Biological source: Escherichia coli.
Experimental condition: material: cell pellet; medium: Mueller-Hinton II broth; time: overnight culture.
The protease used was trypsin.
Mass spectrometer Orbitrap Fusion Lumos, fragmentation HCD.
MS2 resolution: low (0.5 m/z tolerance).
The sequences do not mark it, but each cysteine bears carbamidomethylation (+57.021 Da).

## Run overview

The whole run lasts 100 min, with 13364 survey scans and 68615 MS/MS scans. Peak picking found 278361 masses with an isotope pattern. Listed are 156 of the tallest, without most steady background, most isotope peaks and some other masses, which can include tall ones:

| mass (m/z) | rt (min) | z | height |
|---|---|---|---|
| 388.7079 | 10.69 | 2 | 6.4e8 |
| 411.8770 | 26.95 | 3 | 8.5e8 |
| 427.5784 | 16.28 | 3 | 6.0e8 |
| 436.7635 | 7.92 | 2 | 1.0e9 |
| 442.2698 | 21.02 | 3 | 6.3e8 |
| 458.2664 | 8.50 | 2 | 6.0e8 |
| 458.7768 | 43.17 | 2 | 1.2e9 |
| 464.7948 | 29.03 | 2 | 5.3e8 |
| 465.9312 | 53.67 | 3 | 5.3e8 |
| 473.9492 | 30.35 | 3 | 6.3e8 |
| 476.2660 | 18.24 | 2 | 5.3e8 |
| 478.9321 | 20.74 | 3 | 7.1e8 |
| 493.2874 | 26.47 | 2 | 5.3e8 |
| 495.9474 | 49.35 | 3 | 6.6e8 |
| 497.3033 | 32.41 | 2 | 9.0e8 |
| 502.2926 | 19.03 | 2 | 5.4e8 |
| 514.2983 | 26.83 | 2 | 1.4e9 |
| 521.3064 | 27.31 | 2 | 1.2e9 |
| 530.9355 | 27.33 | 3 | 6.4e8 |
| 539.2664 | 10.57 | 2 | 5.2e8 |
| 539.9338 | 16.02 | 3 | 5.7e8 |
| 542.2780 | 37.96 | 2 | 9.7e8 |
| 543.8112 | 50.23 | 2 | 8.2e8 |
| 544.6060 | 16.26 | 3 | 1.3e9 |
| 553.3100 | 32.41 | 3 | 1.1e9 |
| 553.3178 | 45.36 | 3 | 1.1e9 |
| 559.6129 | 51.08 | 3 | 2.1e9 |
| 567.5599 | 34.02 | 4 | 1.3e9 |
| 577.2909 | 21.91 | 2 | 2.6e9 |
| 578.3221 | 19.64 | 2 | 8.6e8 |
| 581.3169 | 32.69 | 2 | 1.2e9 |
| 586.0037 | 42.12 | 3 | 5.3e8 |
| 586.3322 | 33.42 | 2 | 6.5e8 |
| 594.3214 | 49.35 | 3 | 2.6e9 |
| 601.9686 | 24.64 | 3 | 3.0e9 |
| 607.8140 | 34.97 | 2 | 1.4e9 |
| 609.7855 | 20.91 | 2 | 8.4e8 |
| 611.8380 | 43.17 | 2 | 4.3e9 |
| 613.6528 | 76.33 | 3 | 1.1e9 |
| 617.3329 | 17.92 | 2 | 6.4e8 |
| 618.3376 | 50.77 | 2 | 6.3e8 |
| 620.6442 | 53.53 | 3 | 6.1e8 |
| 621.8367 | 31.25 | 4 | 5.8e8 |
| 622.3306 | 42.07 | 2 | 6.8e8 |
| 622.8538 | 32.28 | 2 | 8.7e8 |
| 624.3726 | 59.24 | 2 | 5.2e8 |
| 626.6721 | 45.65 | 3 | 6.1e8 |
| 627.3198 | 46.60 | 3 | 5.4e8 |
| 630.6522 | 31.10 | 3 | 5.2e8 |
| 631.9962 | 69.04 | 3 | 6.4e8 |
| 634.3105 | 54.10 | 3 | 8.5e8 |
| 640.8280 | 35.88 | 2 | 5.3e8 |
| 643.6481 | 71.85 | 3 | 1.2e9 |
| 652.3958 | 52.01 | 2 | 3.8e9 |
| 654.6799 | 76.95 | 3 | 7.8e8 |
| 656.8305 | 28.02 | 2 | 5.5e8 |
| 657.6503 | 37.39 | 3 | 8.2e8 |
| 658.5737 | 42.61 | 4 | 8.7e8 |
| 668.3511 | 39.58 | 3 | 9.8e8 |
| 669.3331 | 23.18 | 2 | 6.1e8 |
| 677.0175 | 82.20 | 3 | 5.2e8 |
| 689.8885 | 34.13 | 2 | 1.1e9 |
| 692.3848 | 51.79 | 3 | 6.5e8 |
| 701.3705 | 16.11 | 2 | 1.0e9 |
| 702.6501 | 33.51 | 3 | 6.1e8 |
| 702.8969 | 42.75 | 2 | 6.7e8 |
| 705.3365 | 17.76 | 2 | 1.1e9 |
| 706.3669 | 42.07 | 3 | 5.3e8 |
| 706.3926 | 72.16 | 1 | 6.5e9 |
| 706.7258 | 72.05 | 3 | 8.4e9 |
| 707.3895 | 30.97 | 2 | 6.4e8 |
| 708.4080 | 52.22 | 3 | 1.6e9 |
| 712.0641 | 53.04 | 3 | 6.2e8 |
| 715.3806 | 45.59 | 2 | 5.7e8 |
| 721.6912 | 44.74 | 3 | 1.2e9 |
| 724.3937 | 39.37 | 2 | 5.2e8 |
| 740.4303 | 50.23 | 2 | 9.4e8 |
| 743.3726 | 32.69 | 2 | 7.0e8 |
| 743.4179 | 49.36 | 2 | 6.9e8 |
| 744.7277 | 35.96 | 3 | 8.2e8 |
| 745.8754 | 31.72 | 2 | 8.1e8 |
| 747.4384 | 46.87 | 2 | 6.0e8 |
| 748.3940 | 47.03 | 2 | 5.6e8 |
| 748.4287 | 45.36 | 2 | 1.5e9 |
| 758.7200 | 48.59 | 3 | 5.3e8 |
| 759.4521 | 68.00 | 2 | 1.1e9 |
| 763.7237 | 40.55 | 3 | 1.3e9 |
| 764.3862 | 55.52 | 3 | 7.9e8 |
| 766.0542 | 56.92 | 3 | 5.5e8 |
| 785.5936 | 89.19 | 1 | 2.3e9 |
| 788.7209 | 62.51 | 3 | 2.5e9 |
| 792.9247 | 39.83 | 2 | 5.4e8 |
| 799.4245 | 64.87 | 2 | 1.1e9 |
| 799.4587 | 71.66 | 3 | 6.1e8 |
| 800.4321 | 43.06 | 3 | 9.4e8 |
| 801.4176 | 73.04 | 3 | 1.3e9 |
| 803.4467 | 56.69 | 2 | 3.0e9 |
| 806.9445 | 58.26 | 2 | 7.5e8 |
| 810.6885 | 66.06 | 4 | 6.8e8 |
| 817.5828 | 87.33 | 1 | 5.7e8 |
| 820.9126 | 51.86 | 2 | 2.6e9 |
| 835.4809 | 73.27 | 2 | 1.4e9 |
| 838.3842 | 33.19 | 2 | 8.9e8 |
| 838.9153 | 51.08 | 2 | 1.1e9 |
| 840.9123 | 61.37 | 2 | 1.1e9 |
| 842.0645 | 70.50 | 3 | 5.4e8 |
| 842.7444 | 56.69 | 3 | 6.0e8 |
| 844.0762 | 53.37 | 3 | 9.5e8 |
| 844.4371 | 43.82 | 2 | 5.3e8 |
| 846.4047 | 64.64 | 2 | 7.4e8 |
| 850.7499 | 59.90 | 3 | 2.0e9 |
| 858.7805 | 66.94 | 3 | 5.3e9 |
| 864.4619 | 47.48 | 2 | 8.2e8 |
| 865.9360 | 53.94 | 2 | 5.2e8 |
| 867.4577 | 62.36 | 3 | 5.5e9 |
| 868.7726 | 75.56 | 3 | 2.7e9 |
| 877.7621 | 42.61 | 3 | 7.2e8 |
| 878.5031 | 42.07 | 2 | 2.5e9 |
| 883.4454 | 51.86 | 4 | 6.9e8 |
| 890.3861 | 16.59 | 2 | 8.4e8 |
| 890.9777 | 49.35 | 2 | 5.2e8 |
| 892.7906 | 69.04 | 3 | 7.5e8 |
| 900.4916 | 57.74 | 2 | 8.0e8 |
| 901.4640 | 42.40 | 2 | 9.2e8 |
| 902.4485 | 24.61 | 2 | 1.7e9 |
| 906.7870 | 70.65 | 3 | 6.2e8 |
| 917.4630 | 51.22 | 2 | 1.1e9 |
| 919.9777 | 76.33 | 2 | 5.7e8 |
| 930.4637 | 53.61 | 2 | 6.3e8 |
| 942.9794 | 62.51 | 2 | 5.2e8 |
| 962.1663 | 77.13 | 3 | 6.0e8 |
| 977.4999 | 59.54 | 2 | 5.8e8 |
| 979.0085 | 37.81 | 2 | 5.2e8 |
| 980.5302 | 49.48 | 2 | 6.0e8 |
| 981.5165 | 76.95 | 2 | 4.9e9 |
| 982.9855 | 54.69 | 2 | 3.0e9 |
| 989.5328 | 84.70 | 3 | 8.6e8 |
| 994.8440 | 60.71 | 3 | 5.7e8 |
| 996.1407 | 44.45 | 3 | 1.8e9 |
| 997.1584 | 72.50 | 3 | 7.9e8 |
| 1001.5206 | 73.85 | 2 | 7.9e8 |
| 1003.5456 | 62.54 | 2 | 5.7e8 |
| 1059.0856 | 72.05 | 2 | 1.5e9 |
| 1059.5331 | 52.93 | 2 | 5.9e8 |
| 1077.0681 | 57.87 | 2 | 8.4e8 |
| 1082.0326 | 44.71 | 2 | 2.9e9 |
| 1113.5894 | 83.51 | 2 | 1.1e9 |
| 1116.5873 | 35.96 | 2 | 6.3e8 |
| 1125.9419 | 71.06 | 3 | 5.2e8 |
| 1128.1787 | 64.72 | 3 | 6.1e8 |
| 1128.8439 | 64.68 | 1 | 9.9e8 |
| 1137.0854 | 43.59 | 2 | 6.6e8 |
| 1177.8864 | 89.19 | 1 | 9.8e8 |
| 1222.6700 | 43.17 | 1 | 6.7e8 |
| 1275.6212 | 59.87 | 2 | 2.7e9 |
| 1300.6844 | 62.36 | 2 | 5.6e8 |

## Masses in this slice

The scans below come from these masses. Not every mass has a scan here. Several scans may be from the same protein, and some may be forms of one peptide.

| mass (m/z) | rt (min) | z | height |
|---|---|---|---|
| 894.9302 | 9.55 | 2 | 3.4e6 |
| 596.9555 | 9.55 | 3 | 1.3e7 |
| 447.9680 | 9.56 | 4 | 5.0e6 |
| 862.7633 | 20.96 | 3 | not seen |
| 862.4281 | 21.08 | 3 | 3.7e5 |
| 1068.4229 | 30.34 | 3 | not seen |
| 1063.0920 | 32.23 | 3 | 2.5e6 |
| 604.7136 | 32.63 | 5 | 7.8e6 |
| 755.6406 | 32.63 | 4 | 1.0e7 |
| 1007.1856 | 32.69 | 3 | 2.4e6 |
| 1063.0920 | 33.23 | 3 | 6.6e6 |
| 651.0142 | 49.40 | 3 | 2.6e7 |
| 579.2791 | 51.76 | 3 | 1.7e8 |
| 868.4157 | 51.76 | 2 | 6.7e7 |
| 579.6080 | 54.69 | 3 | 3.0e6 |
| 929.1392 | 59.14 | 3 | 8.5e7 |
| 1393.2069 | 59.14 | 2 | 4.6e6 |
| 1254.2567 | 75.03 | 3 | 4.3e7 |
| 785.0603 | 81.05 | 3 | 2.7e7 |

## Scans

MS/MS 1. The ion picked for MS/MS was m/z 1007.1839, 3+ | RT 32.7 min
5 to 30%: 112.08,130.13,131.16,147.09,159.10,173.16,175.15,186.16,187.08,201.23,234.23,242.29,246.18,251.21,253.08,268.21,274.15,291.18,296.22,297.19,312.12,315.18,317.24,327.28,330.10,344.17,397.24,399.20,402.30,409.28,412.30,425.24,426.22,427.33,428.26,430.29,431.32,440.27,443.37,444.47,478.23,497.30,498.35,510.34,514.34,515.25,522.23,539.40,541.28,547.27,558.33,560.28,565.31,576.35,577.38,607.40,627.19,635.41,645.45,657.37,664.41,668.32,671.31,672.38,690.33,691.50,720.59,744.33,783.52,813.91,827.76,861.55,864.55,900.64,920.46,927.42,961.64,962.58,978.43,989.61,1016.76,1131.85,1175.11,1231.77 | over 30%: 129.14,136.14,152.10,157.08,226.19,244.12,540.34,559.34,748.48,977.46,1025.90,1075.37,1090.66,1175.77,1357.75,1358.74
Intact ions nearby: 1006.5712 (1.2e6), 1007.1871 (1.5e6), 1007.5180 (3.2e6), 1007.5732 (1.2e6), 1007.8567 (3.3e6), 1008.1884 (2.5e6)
Putative IDs:
1. GVSADQISIVSYGKEKPAVLGHDEAAYSK - secure
Peaks accounted for:
  147.09 y1
  234.23 y2
  397.24 y3
  539.40 y5
  668.32 y6
  783.52 y7
  920.46 y8
  977.46 y9
  1090.66 y10
  1357.75 y13
  900.64 y17++
  1025.90 y19++
  1075.37 y20++
  1131.85 y21++
  1175.11 y22++
  1231.77 y23++
  157.08 b2
  244.12 b3
  315.18 b4
  430.29 b5
  558.33 b6
  671.31 b7
  226.19 b3-H2O
  297.19 b4-H2O
  540.34 b6-H2O
  129.14 a2 or y1-H2O
  136.14 immonium Y
  978.43 y9 13C
  1358.74 y13 13C

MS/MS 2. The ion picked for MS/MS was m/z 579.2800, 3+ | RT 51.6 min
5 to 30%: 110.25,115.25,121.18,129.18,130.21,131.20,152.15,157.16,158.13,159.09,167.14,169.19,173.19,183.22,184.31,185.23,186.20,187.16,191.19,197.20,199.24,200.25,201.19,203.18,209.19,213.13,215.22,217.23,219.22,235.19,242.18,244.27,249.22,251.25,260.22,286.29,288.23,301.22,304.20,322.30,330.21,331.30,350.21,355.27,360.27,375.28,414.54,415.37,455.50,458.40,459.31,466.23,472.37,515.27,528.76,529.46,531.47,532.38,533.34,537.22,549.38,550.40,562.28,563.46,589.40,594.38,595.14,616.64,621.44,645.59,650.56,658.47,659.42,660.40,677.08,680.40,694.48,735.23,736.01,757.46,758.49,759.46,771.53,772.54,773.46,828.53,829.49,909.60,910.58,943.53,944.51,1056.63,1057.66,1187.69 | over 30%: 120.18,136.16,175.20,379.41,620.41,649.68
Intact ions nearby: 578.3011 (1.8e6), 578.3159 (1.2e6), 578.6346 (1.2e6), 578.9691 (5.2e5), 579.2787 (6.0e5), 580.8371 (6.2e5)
Putative IDs:
1. SDFAQMLDAHANFLR - secure
Peaks accounted for:
  175.20 y1
  288.23 y2
  549.38 y4
  620.41 y5
  757.46 y6
  379.41 y6++
  828.53 y7
  943.53 y8
  472.37 y8++
  1056.63 y9
  528.76 y9++
  1187.69 y10
  658.47 y11++
  203.18 b2
  350.21 b3
  680.40 b6
  157.16 y1-H2O
  209.19 y3-H2O++
  594.38 y10++ or b11++
  110.25 immonium H
  120.18 immonium F
  621.44 y5 13C
  829.49 y7 13C
  944.51 y8 13C
  1057.66 y9 13C

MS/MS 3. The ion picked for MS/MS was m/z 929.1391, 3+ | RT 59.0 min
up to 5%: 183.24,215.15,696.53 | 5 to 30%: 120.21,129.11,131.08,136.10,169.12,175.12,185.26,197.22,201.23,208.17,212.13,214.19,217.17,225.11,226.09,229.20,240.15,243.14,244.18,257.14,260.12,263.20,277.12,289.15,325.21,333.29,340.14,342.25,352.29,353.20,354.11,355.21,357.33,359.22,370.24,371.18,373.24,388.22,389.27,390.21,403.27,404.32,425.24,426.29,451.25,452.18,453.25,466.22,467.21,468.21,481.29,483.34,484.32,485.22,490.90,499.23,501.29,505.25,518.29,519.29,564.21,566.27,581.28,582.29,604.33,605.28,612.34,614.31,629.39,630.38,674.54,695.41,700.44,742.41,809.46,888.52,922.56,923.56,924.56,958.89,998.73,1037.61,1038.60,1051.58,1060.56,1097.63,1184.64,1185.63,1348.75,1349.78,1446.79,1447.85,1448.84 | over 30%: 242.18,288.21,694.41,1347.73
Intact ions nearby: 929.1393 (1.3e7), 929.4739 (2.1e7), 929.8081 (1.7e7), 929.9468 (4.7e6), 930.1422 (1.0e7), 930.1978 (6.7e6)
Putative IDs:
1. LQMQQLQQNNIVYFDLDKYDIR - secure
Peaks accounted for:
  175.12 y1
  288.21 y2
  403.27 y3
  566.27 y4
  694.41 y5
  809.46 y6
  922.56 y7
  1037.61 y8
  519.29 y8++
  1184.64 y9
  1347.73 y10
  674.54 y10++
  1446.79 y11
  242.18 b2
  373.24 b3
  501.29 b4
  629.39 b5
  742.41 b6
  225.11 b2-NH3
  484.32 b4-NH3
  612.34 b5-NH3
  214.19 a2
  120.21 immonium F
  136.10 immonium Y
  630.38 b5 13C
  695.41 y5 13C
  923.56 y7 13C
  1038.60 y8 13C
  1185.63 y9 13C
  1348.75 y10 13C
  1447.85 y11 13C

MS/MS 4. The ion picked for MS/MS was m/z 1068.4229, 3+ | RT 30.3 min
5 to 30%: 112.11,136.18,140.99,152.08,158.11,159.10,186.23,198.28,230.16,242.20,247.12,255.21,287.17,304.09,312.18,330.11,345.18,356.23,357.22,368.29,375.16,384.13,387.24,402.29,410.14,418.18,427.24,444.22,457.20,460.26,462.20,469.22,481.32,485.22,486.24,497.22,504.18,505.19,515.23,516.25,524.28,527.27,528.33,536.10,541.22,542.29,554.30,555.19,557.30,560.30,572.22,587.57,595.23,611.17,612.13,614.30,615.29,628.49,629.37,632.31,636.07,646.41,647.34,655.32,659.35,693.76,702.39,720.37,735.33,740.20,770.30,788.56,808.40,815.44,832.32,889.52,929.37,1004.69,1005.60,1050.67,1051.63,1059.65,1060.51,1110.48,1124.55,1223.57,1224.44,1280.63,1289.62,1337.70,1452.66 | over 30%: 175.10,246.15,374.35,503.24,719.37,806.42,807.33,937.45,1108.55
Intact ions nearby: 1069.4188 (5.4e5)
Putative IDs:
1. NASNDGSEGMLGAGTGM(ox)DANGGN(deam)GNMSSEEQAR - uncertain
2. NASNDGSEGM(ox)LGAGTGMDANGGN(deam)GNMSSEEQAR - uncertain
The site of the modification is ambiguous.
Fragments explained for the first candidate:
  175.10 y1
  246.15 y2
  374.35 y3
  503.24 y4
  632.31 y5
  719.37 y6
  806.42 y7
  937.45 y8
  469.22 y8++
  1051.63 y9
  1108.55 y10
  1223.57 y11
  1280.63 y12
  1337.70 y13
  387.24 b4
  832.32 b9
  356.23 y3-H2O
  357.22 y3-NH3
  486.24 y4-NH3
  614.30 y5-H2O
  702.39 y6-NH3
  541.22 b6-H2O
  158.11 a2 or y1-NH3
  485.22 b5-NH3 or y4-H2O
  375.16 y3 13C
  504.18 y4 13C
  720.37 y6 13C
  807.33 y7 13C
  1224.44 y11 13C

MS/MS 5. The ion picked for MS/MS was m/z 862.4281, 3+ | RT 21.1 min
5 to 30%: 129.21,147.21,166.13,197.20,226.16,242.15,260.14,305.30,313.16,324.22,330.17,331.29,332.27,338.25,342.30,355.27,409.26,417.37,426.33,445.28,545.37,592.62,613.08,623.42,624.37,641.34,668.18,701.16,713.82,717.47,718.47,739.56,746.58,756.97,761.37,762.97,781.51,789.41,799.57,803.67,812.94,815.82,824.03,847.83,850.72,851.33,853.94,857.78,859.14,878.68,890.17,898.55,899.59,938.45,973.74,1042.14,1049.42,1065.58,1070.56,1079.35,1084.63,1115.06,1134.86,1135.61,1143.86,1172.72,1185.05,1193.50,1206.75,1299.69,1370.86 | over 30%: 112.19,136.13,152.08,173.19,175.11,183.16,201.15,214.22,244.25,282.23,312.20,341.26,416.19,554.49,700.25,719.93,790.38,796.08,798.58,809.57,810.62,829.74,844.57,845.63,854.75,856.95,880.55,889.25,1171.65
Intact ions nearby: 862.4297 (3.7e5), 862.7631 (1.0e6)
Putative IDs:
1. VTVEGHADERGTPEYNISLGERR - secure
Peaks accounted for:
  175.11 y1
  331.29 y2
  166.13 y2++
  717.47 y6
  554.49 y9++
  746.58 y13++
  889.25 y15++
  1079.35 y19++
  719.93 y19+++
  1143.86 y20++
  762.97 y20+++
  1193.50 y21++
  796.08 y21+++
  829.74 y22+++
  201.15 b2
  623.42 b6
  312.20 b6++
  809.57 b8
  938.45 b9
  878.68 b16++
  183.16 b2-H2O
  282.23 b3-H2O
  173.19 a2
  136.13 immonium Y

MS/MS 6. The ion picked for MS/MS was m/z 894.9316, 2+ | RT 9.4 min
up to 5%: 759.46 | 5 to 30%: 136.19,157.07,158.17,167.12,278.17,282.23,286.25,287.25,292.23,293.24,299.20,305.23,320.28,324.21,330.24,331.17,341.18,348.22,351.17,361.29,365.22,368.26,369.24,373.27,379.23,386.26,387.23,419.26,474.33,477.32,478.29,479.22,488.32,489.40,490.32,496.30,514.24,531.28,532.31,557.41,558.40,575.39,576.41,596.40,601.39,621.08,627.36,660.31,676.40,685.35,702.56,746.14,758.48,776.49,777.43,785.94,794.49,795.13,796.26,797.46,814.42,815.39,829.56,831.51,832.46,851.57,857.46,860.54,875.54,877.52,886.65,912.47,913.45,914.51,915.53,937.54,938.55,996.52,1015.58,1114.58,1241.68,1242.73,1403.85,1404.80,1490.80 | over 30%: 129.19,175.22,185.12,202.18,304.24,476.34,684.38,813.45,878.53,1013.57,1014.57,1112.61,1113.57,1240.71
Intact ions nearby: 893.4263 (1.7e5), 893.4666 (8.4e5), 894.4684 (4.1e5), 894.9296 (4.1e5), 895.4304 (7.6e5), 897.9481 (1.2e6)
Putative IDs:
1. SNPSYKVTVEGHADER - secure
Peaks accounted for:
  175.22 y1
  304.24 y2
  419.26 y3
  490.32 y4
  627.36 y5
  684.38 y6
  813.45 y7
  912.47 y8
  1013.57 y9
  1112.61 y10
  1240.71 y11
  621.08 y11++
  1403.85 y12
  702.56 y12++
  1490.80 y13
  746.14 y13++
  794.49 y14++
  851.57 y15++
  202.18 b2
  299.20 b3
  386.26 b4
  776.49 b7
  877.52 b8
  286.25 y2-H2O
  996.52 y9-NH3
  185.12 b2-NH3
  282.23 b3-NH3
  368.26 b4-H2O
  531.28 b5-H2O
  660.31 b6-NH3
  758.48 b7-H2O
  860.54 b8-NH3
  136.19 immonium Y
  685.35 y6 13C
  777.43 b7 13C
  814.42 y7 13C
  913.45 y8 13C
  1014.57 y9 13C
  1113.57 y10 13C
  1241.68 y11 13C
  1404.80 y12 13C

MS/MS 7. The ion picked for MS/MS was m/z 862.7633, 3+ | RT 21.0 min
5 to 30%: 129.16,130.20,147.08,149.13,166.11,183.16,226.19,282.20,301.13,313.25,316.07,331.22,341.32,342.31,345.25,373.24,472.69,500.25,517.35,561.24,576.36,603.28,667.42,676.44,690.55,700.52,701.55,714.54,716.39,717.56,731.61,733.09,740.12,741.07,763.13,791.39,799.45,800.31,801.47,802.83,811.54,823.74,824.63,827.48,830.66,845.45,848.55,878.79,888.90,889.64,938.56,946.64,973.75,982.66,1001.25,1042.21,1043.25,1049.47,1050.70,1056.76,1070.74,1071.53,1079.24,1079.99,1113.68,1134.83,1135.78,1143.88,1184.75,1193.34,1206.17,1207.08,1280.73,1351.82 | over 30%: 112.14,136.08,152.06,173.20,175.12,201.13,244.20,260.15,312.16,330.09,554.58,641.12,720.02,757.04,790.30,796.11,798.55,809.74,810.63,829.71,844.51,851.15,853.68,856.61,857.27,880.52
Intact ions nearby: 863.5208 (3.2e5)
Putative IDs:
1. VTVEGHADERGTPEYNISLGERR at M+1 - secure
Peaks accounted for:
  175.12 y1
  517.35 y4
  717.56 y6
  554.58 y9++
  667.42 y11++
  824.63 y14++
  888.90 y15++
  946.64 y16++
  1050.70 y18++
  1079.24 y19++
  720.02 y19+++
  1143.88 y20++
  1193.34 y21++
  796.11 y21+++
  829.71 y22+++
  201.13 b2
  312.16 b6++
  938.56 b9
  576.36 b11++
  740.12 b14++
  878.79 b16++
  1206.17 b22++
  500.25 y4-NH3
  183.16 b2-H2O
  282.20 b3-H2O
  676.44 b7-H2O
  173.20 a2
  856.61 p-H2O+++
  136.08 immonium Y

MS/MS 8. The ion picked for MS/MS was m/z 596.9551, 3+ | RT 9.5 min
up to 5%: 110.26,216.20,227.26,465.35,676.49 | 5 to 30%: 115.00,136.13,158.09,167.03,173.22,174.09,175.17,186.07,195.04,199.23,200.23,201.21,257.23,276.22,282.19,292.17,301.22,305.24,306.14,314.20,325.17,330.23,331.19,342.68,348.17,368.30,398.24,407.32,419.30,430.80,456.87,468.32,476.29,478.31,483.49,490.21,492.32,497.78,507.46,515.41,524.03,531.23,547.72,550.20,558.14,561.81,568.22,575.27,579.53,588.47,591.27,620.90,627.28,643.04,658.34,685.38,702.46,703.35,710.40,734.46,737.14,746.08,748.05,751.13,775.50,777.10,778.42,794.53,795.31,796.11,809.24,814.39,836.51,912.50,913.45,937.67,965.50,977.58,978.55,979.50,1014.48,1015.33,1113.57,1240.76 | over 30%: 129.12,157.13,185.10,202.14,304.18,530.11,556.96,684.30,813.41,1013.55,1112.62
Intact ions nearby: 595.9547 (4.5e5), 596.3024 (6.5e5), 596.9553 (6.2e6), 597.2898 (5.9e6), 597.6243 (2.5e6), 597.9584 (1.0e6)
The same neutral mass as scan 6, in a different charge state and at about the same time. The peaks in common include that scan's y8, y9, y10, y11, y11++, y12++, y13++ and y14++.
Putative IDs:
1. SNPSYKVTVEGHADER - secure
Peaks accounted for:
  175.17 y1
  304.18 y2
  419.30 y3
  490.21 y4
  627.28 y5
  314.20 y5++
  684.30 y6
  342.68 y6++
  813.41 y7
  407.32 y7++
  912.50 y8
  456.87 y8++
  1013.55 y9
  507.46 y9++
  1112.62 y10
  556.96 y10++
  1240.76 y11
  620.90 y11++
  702.46 y12++
  746.08 y13++
  794.53 y14++
  530.11 y14+++
  568.22 y15+++
  202.14 b2
  157.13 y1-H2O
  185.10 b2-NH3
  282.19 b3-NH3
  368.30 b4-H2O
  734.46 b14-H2O++
  110.26 immonium H
  136.13 immonium Y
  685.38 y6 13C
  814.39 y7 13C
  913.45 y8 13C
  1014.48 y9 13C
  1113.57 y10 13C

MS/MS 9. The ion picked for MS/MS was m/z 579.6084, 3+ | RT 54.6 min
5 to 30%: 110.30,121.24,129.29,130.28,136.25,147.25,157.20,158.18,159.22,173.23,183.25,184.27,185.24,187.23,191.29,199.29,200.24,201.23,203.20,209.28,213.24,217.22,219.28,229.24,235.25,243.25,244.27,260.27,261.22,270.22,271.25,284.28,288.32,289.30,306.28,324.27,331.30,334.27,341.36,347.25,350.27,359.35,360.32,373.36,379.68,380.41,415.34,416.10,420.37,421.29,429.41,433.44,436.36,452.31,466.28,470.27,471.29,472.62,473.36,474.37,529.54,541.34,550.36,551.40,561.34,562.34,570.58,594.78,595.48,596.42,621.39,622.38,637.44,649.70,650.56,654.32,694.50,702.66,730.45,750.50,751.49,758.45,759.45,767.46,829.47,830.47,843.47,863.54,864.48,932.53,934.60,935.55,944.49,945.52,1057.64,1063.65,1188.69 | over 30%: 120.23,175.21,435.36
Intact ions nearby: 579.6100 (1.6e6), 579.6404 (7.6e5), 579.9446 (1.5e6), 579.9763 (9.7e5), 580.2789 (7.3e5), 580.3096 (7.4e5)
Compared with scan 2, the neutral mass is about 0.99 Da heavier. The peaks in common include that scan's b2, b3, y1 and y2.
Putative IDs:
1. SDFAQMLDAHAN(deam)FLR - secure
Peaks accounted for:
  175.21 y1
  288.32 y2
  435.36 y3
  550.36 y4
  621.39 y5
  758.45 y6
  829.47 y7
  415.34 y7++
  944.49 y8
  1057.64 y9
  529.54 y9++
  1188.69 y10
  694.50 y12++
  203.20 b2
  350.27 b3
  421.29 b4
  157.20 y1-H2O
  270.22 y2-H2O
  120.23 immonium F
  436.36 y3 13C
  622.38 y5 13C
  759.45 y6 13C
  830.47 y7 13C
  945.52 y8 13C

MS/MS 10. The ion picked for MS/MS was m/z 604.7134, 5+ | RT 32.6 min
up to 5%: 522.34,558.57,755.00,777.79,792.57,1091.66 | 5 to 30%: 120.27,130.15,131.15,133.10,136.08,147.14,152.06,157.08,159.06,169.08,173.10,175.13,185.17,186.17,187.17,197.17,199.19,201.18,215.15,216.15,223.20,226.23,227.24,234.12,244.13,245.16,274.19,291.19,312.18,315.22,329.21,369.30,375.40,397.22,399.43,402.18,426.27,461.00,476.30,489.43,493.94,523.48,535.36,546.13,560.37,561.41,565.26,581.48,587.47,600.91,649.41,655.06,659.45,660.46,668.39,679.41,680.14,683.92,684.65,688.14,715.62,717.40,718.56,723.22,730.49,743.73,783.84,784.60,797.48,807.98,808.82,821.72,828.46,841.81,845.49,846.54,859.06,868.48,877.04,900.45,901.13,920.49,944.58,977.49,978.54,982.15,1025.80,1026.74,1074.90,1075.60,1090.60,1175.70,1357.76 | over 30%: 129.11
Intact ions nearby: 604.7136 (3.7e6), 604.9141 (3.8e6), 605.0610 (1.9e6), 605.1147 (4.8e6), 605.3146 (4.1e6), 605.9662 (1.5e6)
Same neutral mass as scan 1, at another charge and at about the same time. Shared peaks include scan 1's y3, y6, y8, y9, y10, y13, y17++ and y19++.
Putative IDs:
1. GVSADQISIVSYGKEKPAVLGHDEAAYSK - secure
Peaks accounted for:
  147.14 y1
  234.12 y2
  397.22 y3
  668.39 y6
  920.49 y8
  461.00 y8++
  977.49 y9
  489.43 y9++
  1090.60 y10
  1357.76 y13
  807.98 y15++
  900.45 y17++
  1025.80 y19++
  717.40 y20+++
  783.84 y22+++
  157.08 b2
  244.13 b3
  315.22 b4
  587.47 b17+++
  402.18 a5
  129.11 a2 or y1-H2O
  136.08 immonium Y
  978.54 y9 13C
  1091.66 y10 13C

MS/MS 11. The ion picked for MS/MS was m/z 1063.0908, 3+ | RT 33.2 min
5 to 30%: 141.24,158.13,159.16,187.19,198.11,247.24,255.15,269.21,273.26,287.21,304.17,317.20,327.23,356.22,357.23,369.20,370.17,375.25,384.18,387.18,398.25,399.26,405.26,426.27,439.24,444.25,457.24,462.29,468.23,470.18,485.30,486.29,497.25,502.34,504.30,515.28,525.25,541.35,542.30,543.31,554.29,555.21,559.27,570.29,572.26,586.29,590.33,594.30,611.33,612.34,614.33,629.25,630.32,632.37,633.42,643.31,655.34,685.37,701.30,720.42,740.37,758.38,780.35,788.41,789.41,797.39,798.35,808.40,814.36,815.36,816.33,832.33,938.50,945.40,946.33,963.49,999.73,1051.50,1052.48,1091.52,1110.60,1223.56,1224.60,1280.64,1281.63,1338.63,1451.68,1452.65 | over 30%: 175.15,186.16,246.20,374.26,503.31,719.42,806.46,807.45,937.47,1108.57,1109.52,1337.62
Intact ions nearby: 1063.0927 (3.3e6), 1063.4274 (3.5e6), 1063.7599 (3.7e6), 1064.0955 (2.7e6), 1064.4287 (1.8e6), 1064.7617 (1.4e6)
Putative IDs:
1. NASNDGSEGMLGAGTGMDANGGN(deam)GNMSSEEQAR - favoured
2. NASNDGSEGMLGAGTGMDANGGNGN(deam)MSSEEQAR - outside chance
The site of the modification is ambiguous.
Fragments explained for the first candidate:
  175.15 y1
  246.20 y2
  374.26 y3
  503.31 y4
  632.37 y5
  719.42 y6
  806.46 y7
  937.47 y8
  1051.50 y9
  1108.57 y10
  1223.56 y11
  612.34 y11++
  1280.64 y12
  1337.62 y13
  1451.68 y14
  186.16 b2
  273.26 b3
  387.18 b4
  502.34 b5
  559.27 b6
  832.33 b9
  963.49 b10
  357.23 y3-NH3
  614.33 y5-H2O
  788.41 y7-H2O
  1091.52 y10-NH3
  255.15 b3-H2O
  369.20 b4-H2O
  542.30 b6-NH3
  629.25 b7-NH3
  814.36 b9-H2O
  815.36 b9-NH3
  158.13 a2 or y1-NH3
  485.30 y4-H2O or b5-NH3
  945.40 b10-H2O or b21-H2O++
  375.25 y3 13C
  504.30 y4 13C
  633.42 y5 13C
  720.42 y6 13C
  807.45 y7 13C
  816.33 b9-NH3 13C
  938.50 y8 13C
  1052.48 y9 13C
  1109.52 y10 13C
  1224.60 y11 13C
  1281.63 y12 13C
  1338.63 y13 13C
  1452.65 y14 13C

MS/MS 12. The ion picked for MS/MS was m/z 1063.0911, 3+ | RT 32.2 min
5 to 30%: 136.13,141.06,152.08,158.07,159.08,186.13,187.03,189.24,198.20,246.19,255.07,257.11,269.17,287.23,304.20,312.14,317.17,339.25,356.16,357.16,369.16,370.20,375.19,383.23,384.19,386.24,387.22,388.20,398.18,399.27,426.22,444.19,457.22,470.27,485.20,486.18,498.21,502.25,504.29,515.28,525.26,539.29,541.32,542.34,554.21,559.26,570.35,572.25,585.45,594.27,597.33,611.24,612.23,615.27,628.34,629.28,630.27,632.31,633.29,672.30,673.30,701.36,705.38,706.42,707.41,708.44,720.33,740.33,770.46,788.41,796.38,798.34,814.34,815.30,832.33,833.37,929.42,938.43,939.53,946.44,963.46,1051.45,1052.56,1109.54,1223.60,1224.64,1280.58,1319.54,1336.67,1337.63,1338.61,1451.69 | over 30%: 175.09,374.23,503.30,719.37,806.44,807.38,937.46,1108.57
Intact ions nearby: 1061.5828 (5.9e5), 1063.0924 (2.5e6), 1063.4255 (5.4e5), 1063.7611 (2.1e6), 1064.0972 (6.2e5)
Putative IDs:
1. NASNDGSEGMLGAGTGMDANGGN(deam)GNMSSEEQAR - probable
2. NASNDGSEGMLGAGTGMDANGGNGN(deam)MSSEEQAR - outside chance
The site of the modification is ambiguous.
Fragments explained for the first candidate:
  175.09 y1
  246.19 y2
  374.23 y3
  503.30 y4
  632.31 y5
  719.37 y6
  806.44 y7
  937.46 y8
  1051.45 y9
  1108.57 y10
  1223.60 y11
  1280.58 y12
  1337.63 y13
  1451.69 y14
  186.13 b2
  387.22 b4
  502.25 b5
  559.26 b6
  832.33 b9
  963.46 b10
  615.27 y5-NH3
  788.41 y7-H2O
  1319.54 y13-H2O
  369.16 b4-H2O
  629.28 b7-NH3
  814.34 b9-H2O
  815.30 b9-NH3
  158.07 a2 or y1-NH3
  485.20 b5-NH3 or y4-H2O
  701.36 y6-H2O or b16-H2O++
  375.19 y3 13C
  504.29 y4 13C
  633.29 y5 13C
  720.33 y6 13C
  807.38 y7 13C
  938.43 y8 13C
  1052.56 y9 13C
  1109.54 y10 13C
  1224.64 y11 13C
  1338.61 y13 13C

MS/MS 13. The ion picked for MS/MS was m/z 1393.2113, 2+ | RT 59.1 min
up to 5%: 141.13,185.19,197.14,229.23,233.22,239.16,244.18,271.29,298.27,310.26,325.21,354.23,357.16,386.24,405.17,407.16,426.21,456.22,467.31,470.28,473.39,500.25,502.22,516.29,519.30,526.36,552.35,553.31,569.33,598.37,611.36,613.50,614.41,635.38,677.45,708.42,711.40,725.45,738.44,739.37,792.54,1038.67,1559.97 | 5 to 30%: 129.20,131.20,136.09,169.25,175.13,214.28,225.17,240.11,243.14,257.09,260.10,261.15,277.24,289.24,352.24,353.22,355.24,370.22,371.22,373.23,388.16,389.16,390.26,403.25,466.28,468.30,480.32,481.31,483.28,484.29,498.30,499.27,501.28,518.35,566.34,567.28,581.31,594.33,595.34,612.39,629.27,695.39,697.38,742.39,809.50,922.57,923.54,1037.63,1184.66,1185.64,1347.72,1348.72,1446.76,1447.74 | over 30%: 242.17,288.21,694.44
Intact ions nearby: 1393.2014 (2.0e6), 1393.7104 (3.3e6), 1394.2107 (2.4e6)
Same neutral mass as scan 3, in a different charge state and at about the same time. Recurring here: scan 3's y4, y5, y6, y7, y8, y9, y10 and y11.
Putative IDs:
1. LQMQQLQQNNIVYFDLDKYDIR - probable
Peaks accounted for:
  175.13 y1
  288.21 y2
  403.25 y3
  566.34 y4
  694.44 y5
  809.50 y6
  922.57 y7
  1037.63 y8
  1184.66 y9
  1347.72 y10
  1446.76 y11
  1559.97 y12
  242.17 b2
  373.23 b3
  501.28 b4
  629.27 b5
  742.39 b6
  271.29 y2-NH3
  386.24 y3-NH3
  677.45 y5-NH3
  225.17 b2-NH3
  355.24 b3-H2O
  483.28 b4-H2O
  484.29 b4-NH3
  611.36 b5-H2O
  612.39 b5-NH3
  725.45 b6-NH3
  214.28 a2
  136.09 immonium Y
  502.22 b4 13C
  613.50 b5-NH3 13C
  695.39 y5 13C
  923.54 y7 13C
  1038.67 y8 13C
  1185.64 y9 13C
  1348.72 y10 13C
  1447.74 y11 13C

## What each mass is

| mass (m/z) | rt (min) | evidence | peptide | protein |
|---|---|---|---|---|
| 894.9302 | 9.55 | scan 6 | SNPSYKVTVEGHADER | pal |
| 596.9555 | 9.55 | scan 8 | SNPSYKVTVEGHADER | pal |
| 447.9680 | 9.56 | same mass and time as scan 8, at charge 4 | SNPSYKVTVEGHADER | pal |
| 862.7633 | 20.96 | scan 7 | VTVEGHADERGTPEYNISLGERR at M+1 | pal |
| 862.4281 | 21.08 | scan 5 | VTVEGHADERGTPEYNISLGERR | pal |
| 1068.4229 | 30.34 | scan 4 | NASNDGSEGMLGAGTGM(ox)DANGGN(deam)GNMSSEEQAR (site uncertain) | pal |
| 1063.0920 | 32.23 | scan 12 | NASNDGSEGMLGAGTGMDANGGN(deam)GNMSSEEQAR (site uncertain) | pal |
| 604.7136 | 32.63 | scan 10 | GVSADQISIVSYGKEKPAVLGHDEAAYSK | pal |
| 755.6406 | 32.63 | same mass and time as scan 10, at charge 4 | GVSADQISIVSYGKEKPAVLGHDEAAYSK | pal |
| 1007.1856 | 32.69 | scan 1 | GVSADQISIVSYGKEKPAVLGHDEAAYSK | pal |
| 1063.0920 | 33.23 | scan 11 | NASNDGSEGMLGAGTGMDANGGN(deam)GNMSSEEQAR (site uncertain) | pal |
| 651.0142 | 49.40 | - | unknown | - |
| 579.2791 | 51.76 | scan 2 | SDFAQMLDAHANFLR | pal |
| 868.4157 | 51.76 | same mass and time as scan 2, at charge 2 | SDFAQMLDAHANFLR | pal |
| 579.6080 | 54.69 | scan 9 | SDFAQMLDAHAN(deam)FLR | pal |
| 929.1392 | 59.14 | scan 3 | LQMQQLQQNNIVYFDLDKYDIR | pal |
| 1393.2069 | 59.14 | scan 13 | LQMQQLQQNNIVYFDLDKYDIR | pal |
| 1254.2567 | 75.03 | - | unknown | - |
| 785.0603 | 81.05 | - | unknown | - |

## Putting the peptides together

- Scans 1, 2, 3, 4, 5, 6, 7, 8, 9, 10, 11, 12 and 13: 6 peptides of Peptidoglycan-associated lipoprotein (pal, P0A913). These scans cover residues 27-125 and 137-165 of its 173 residues.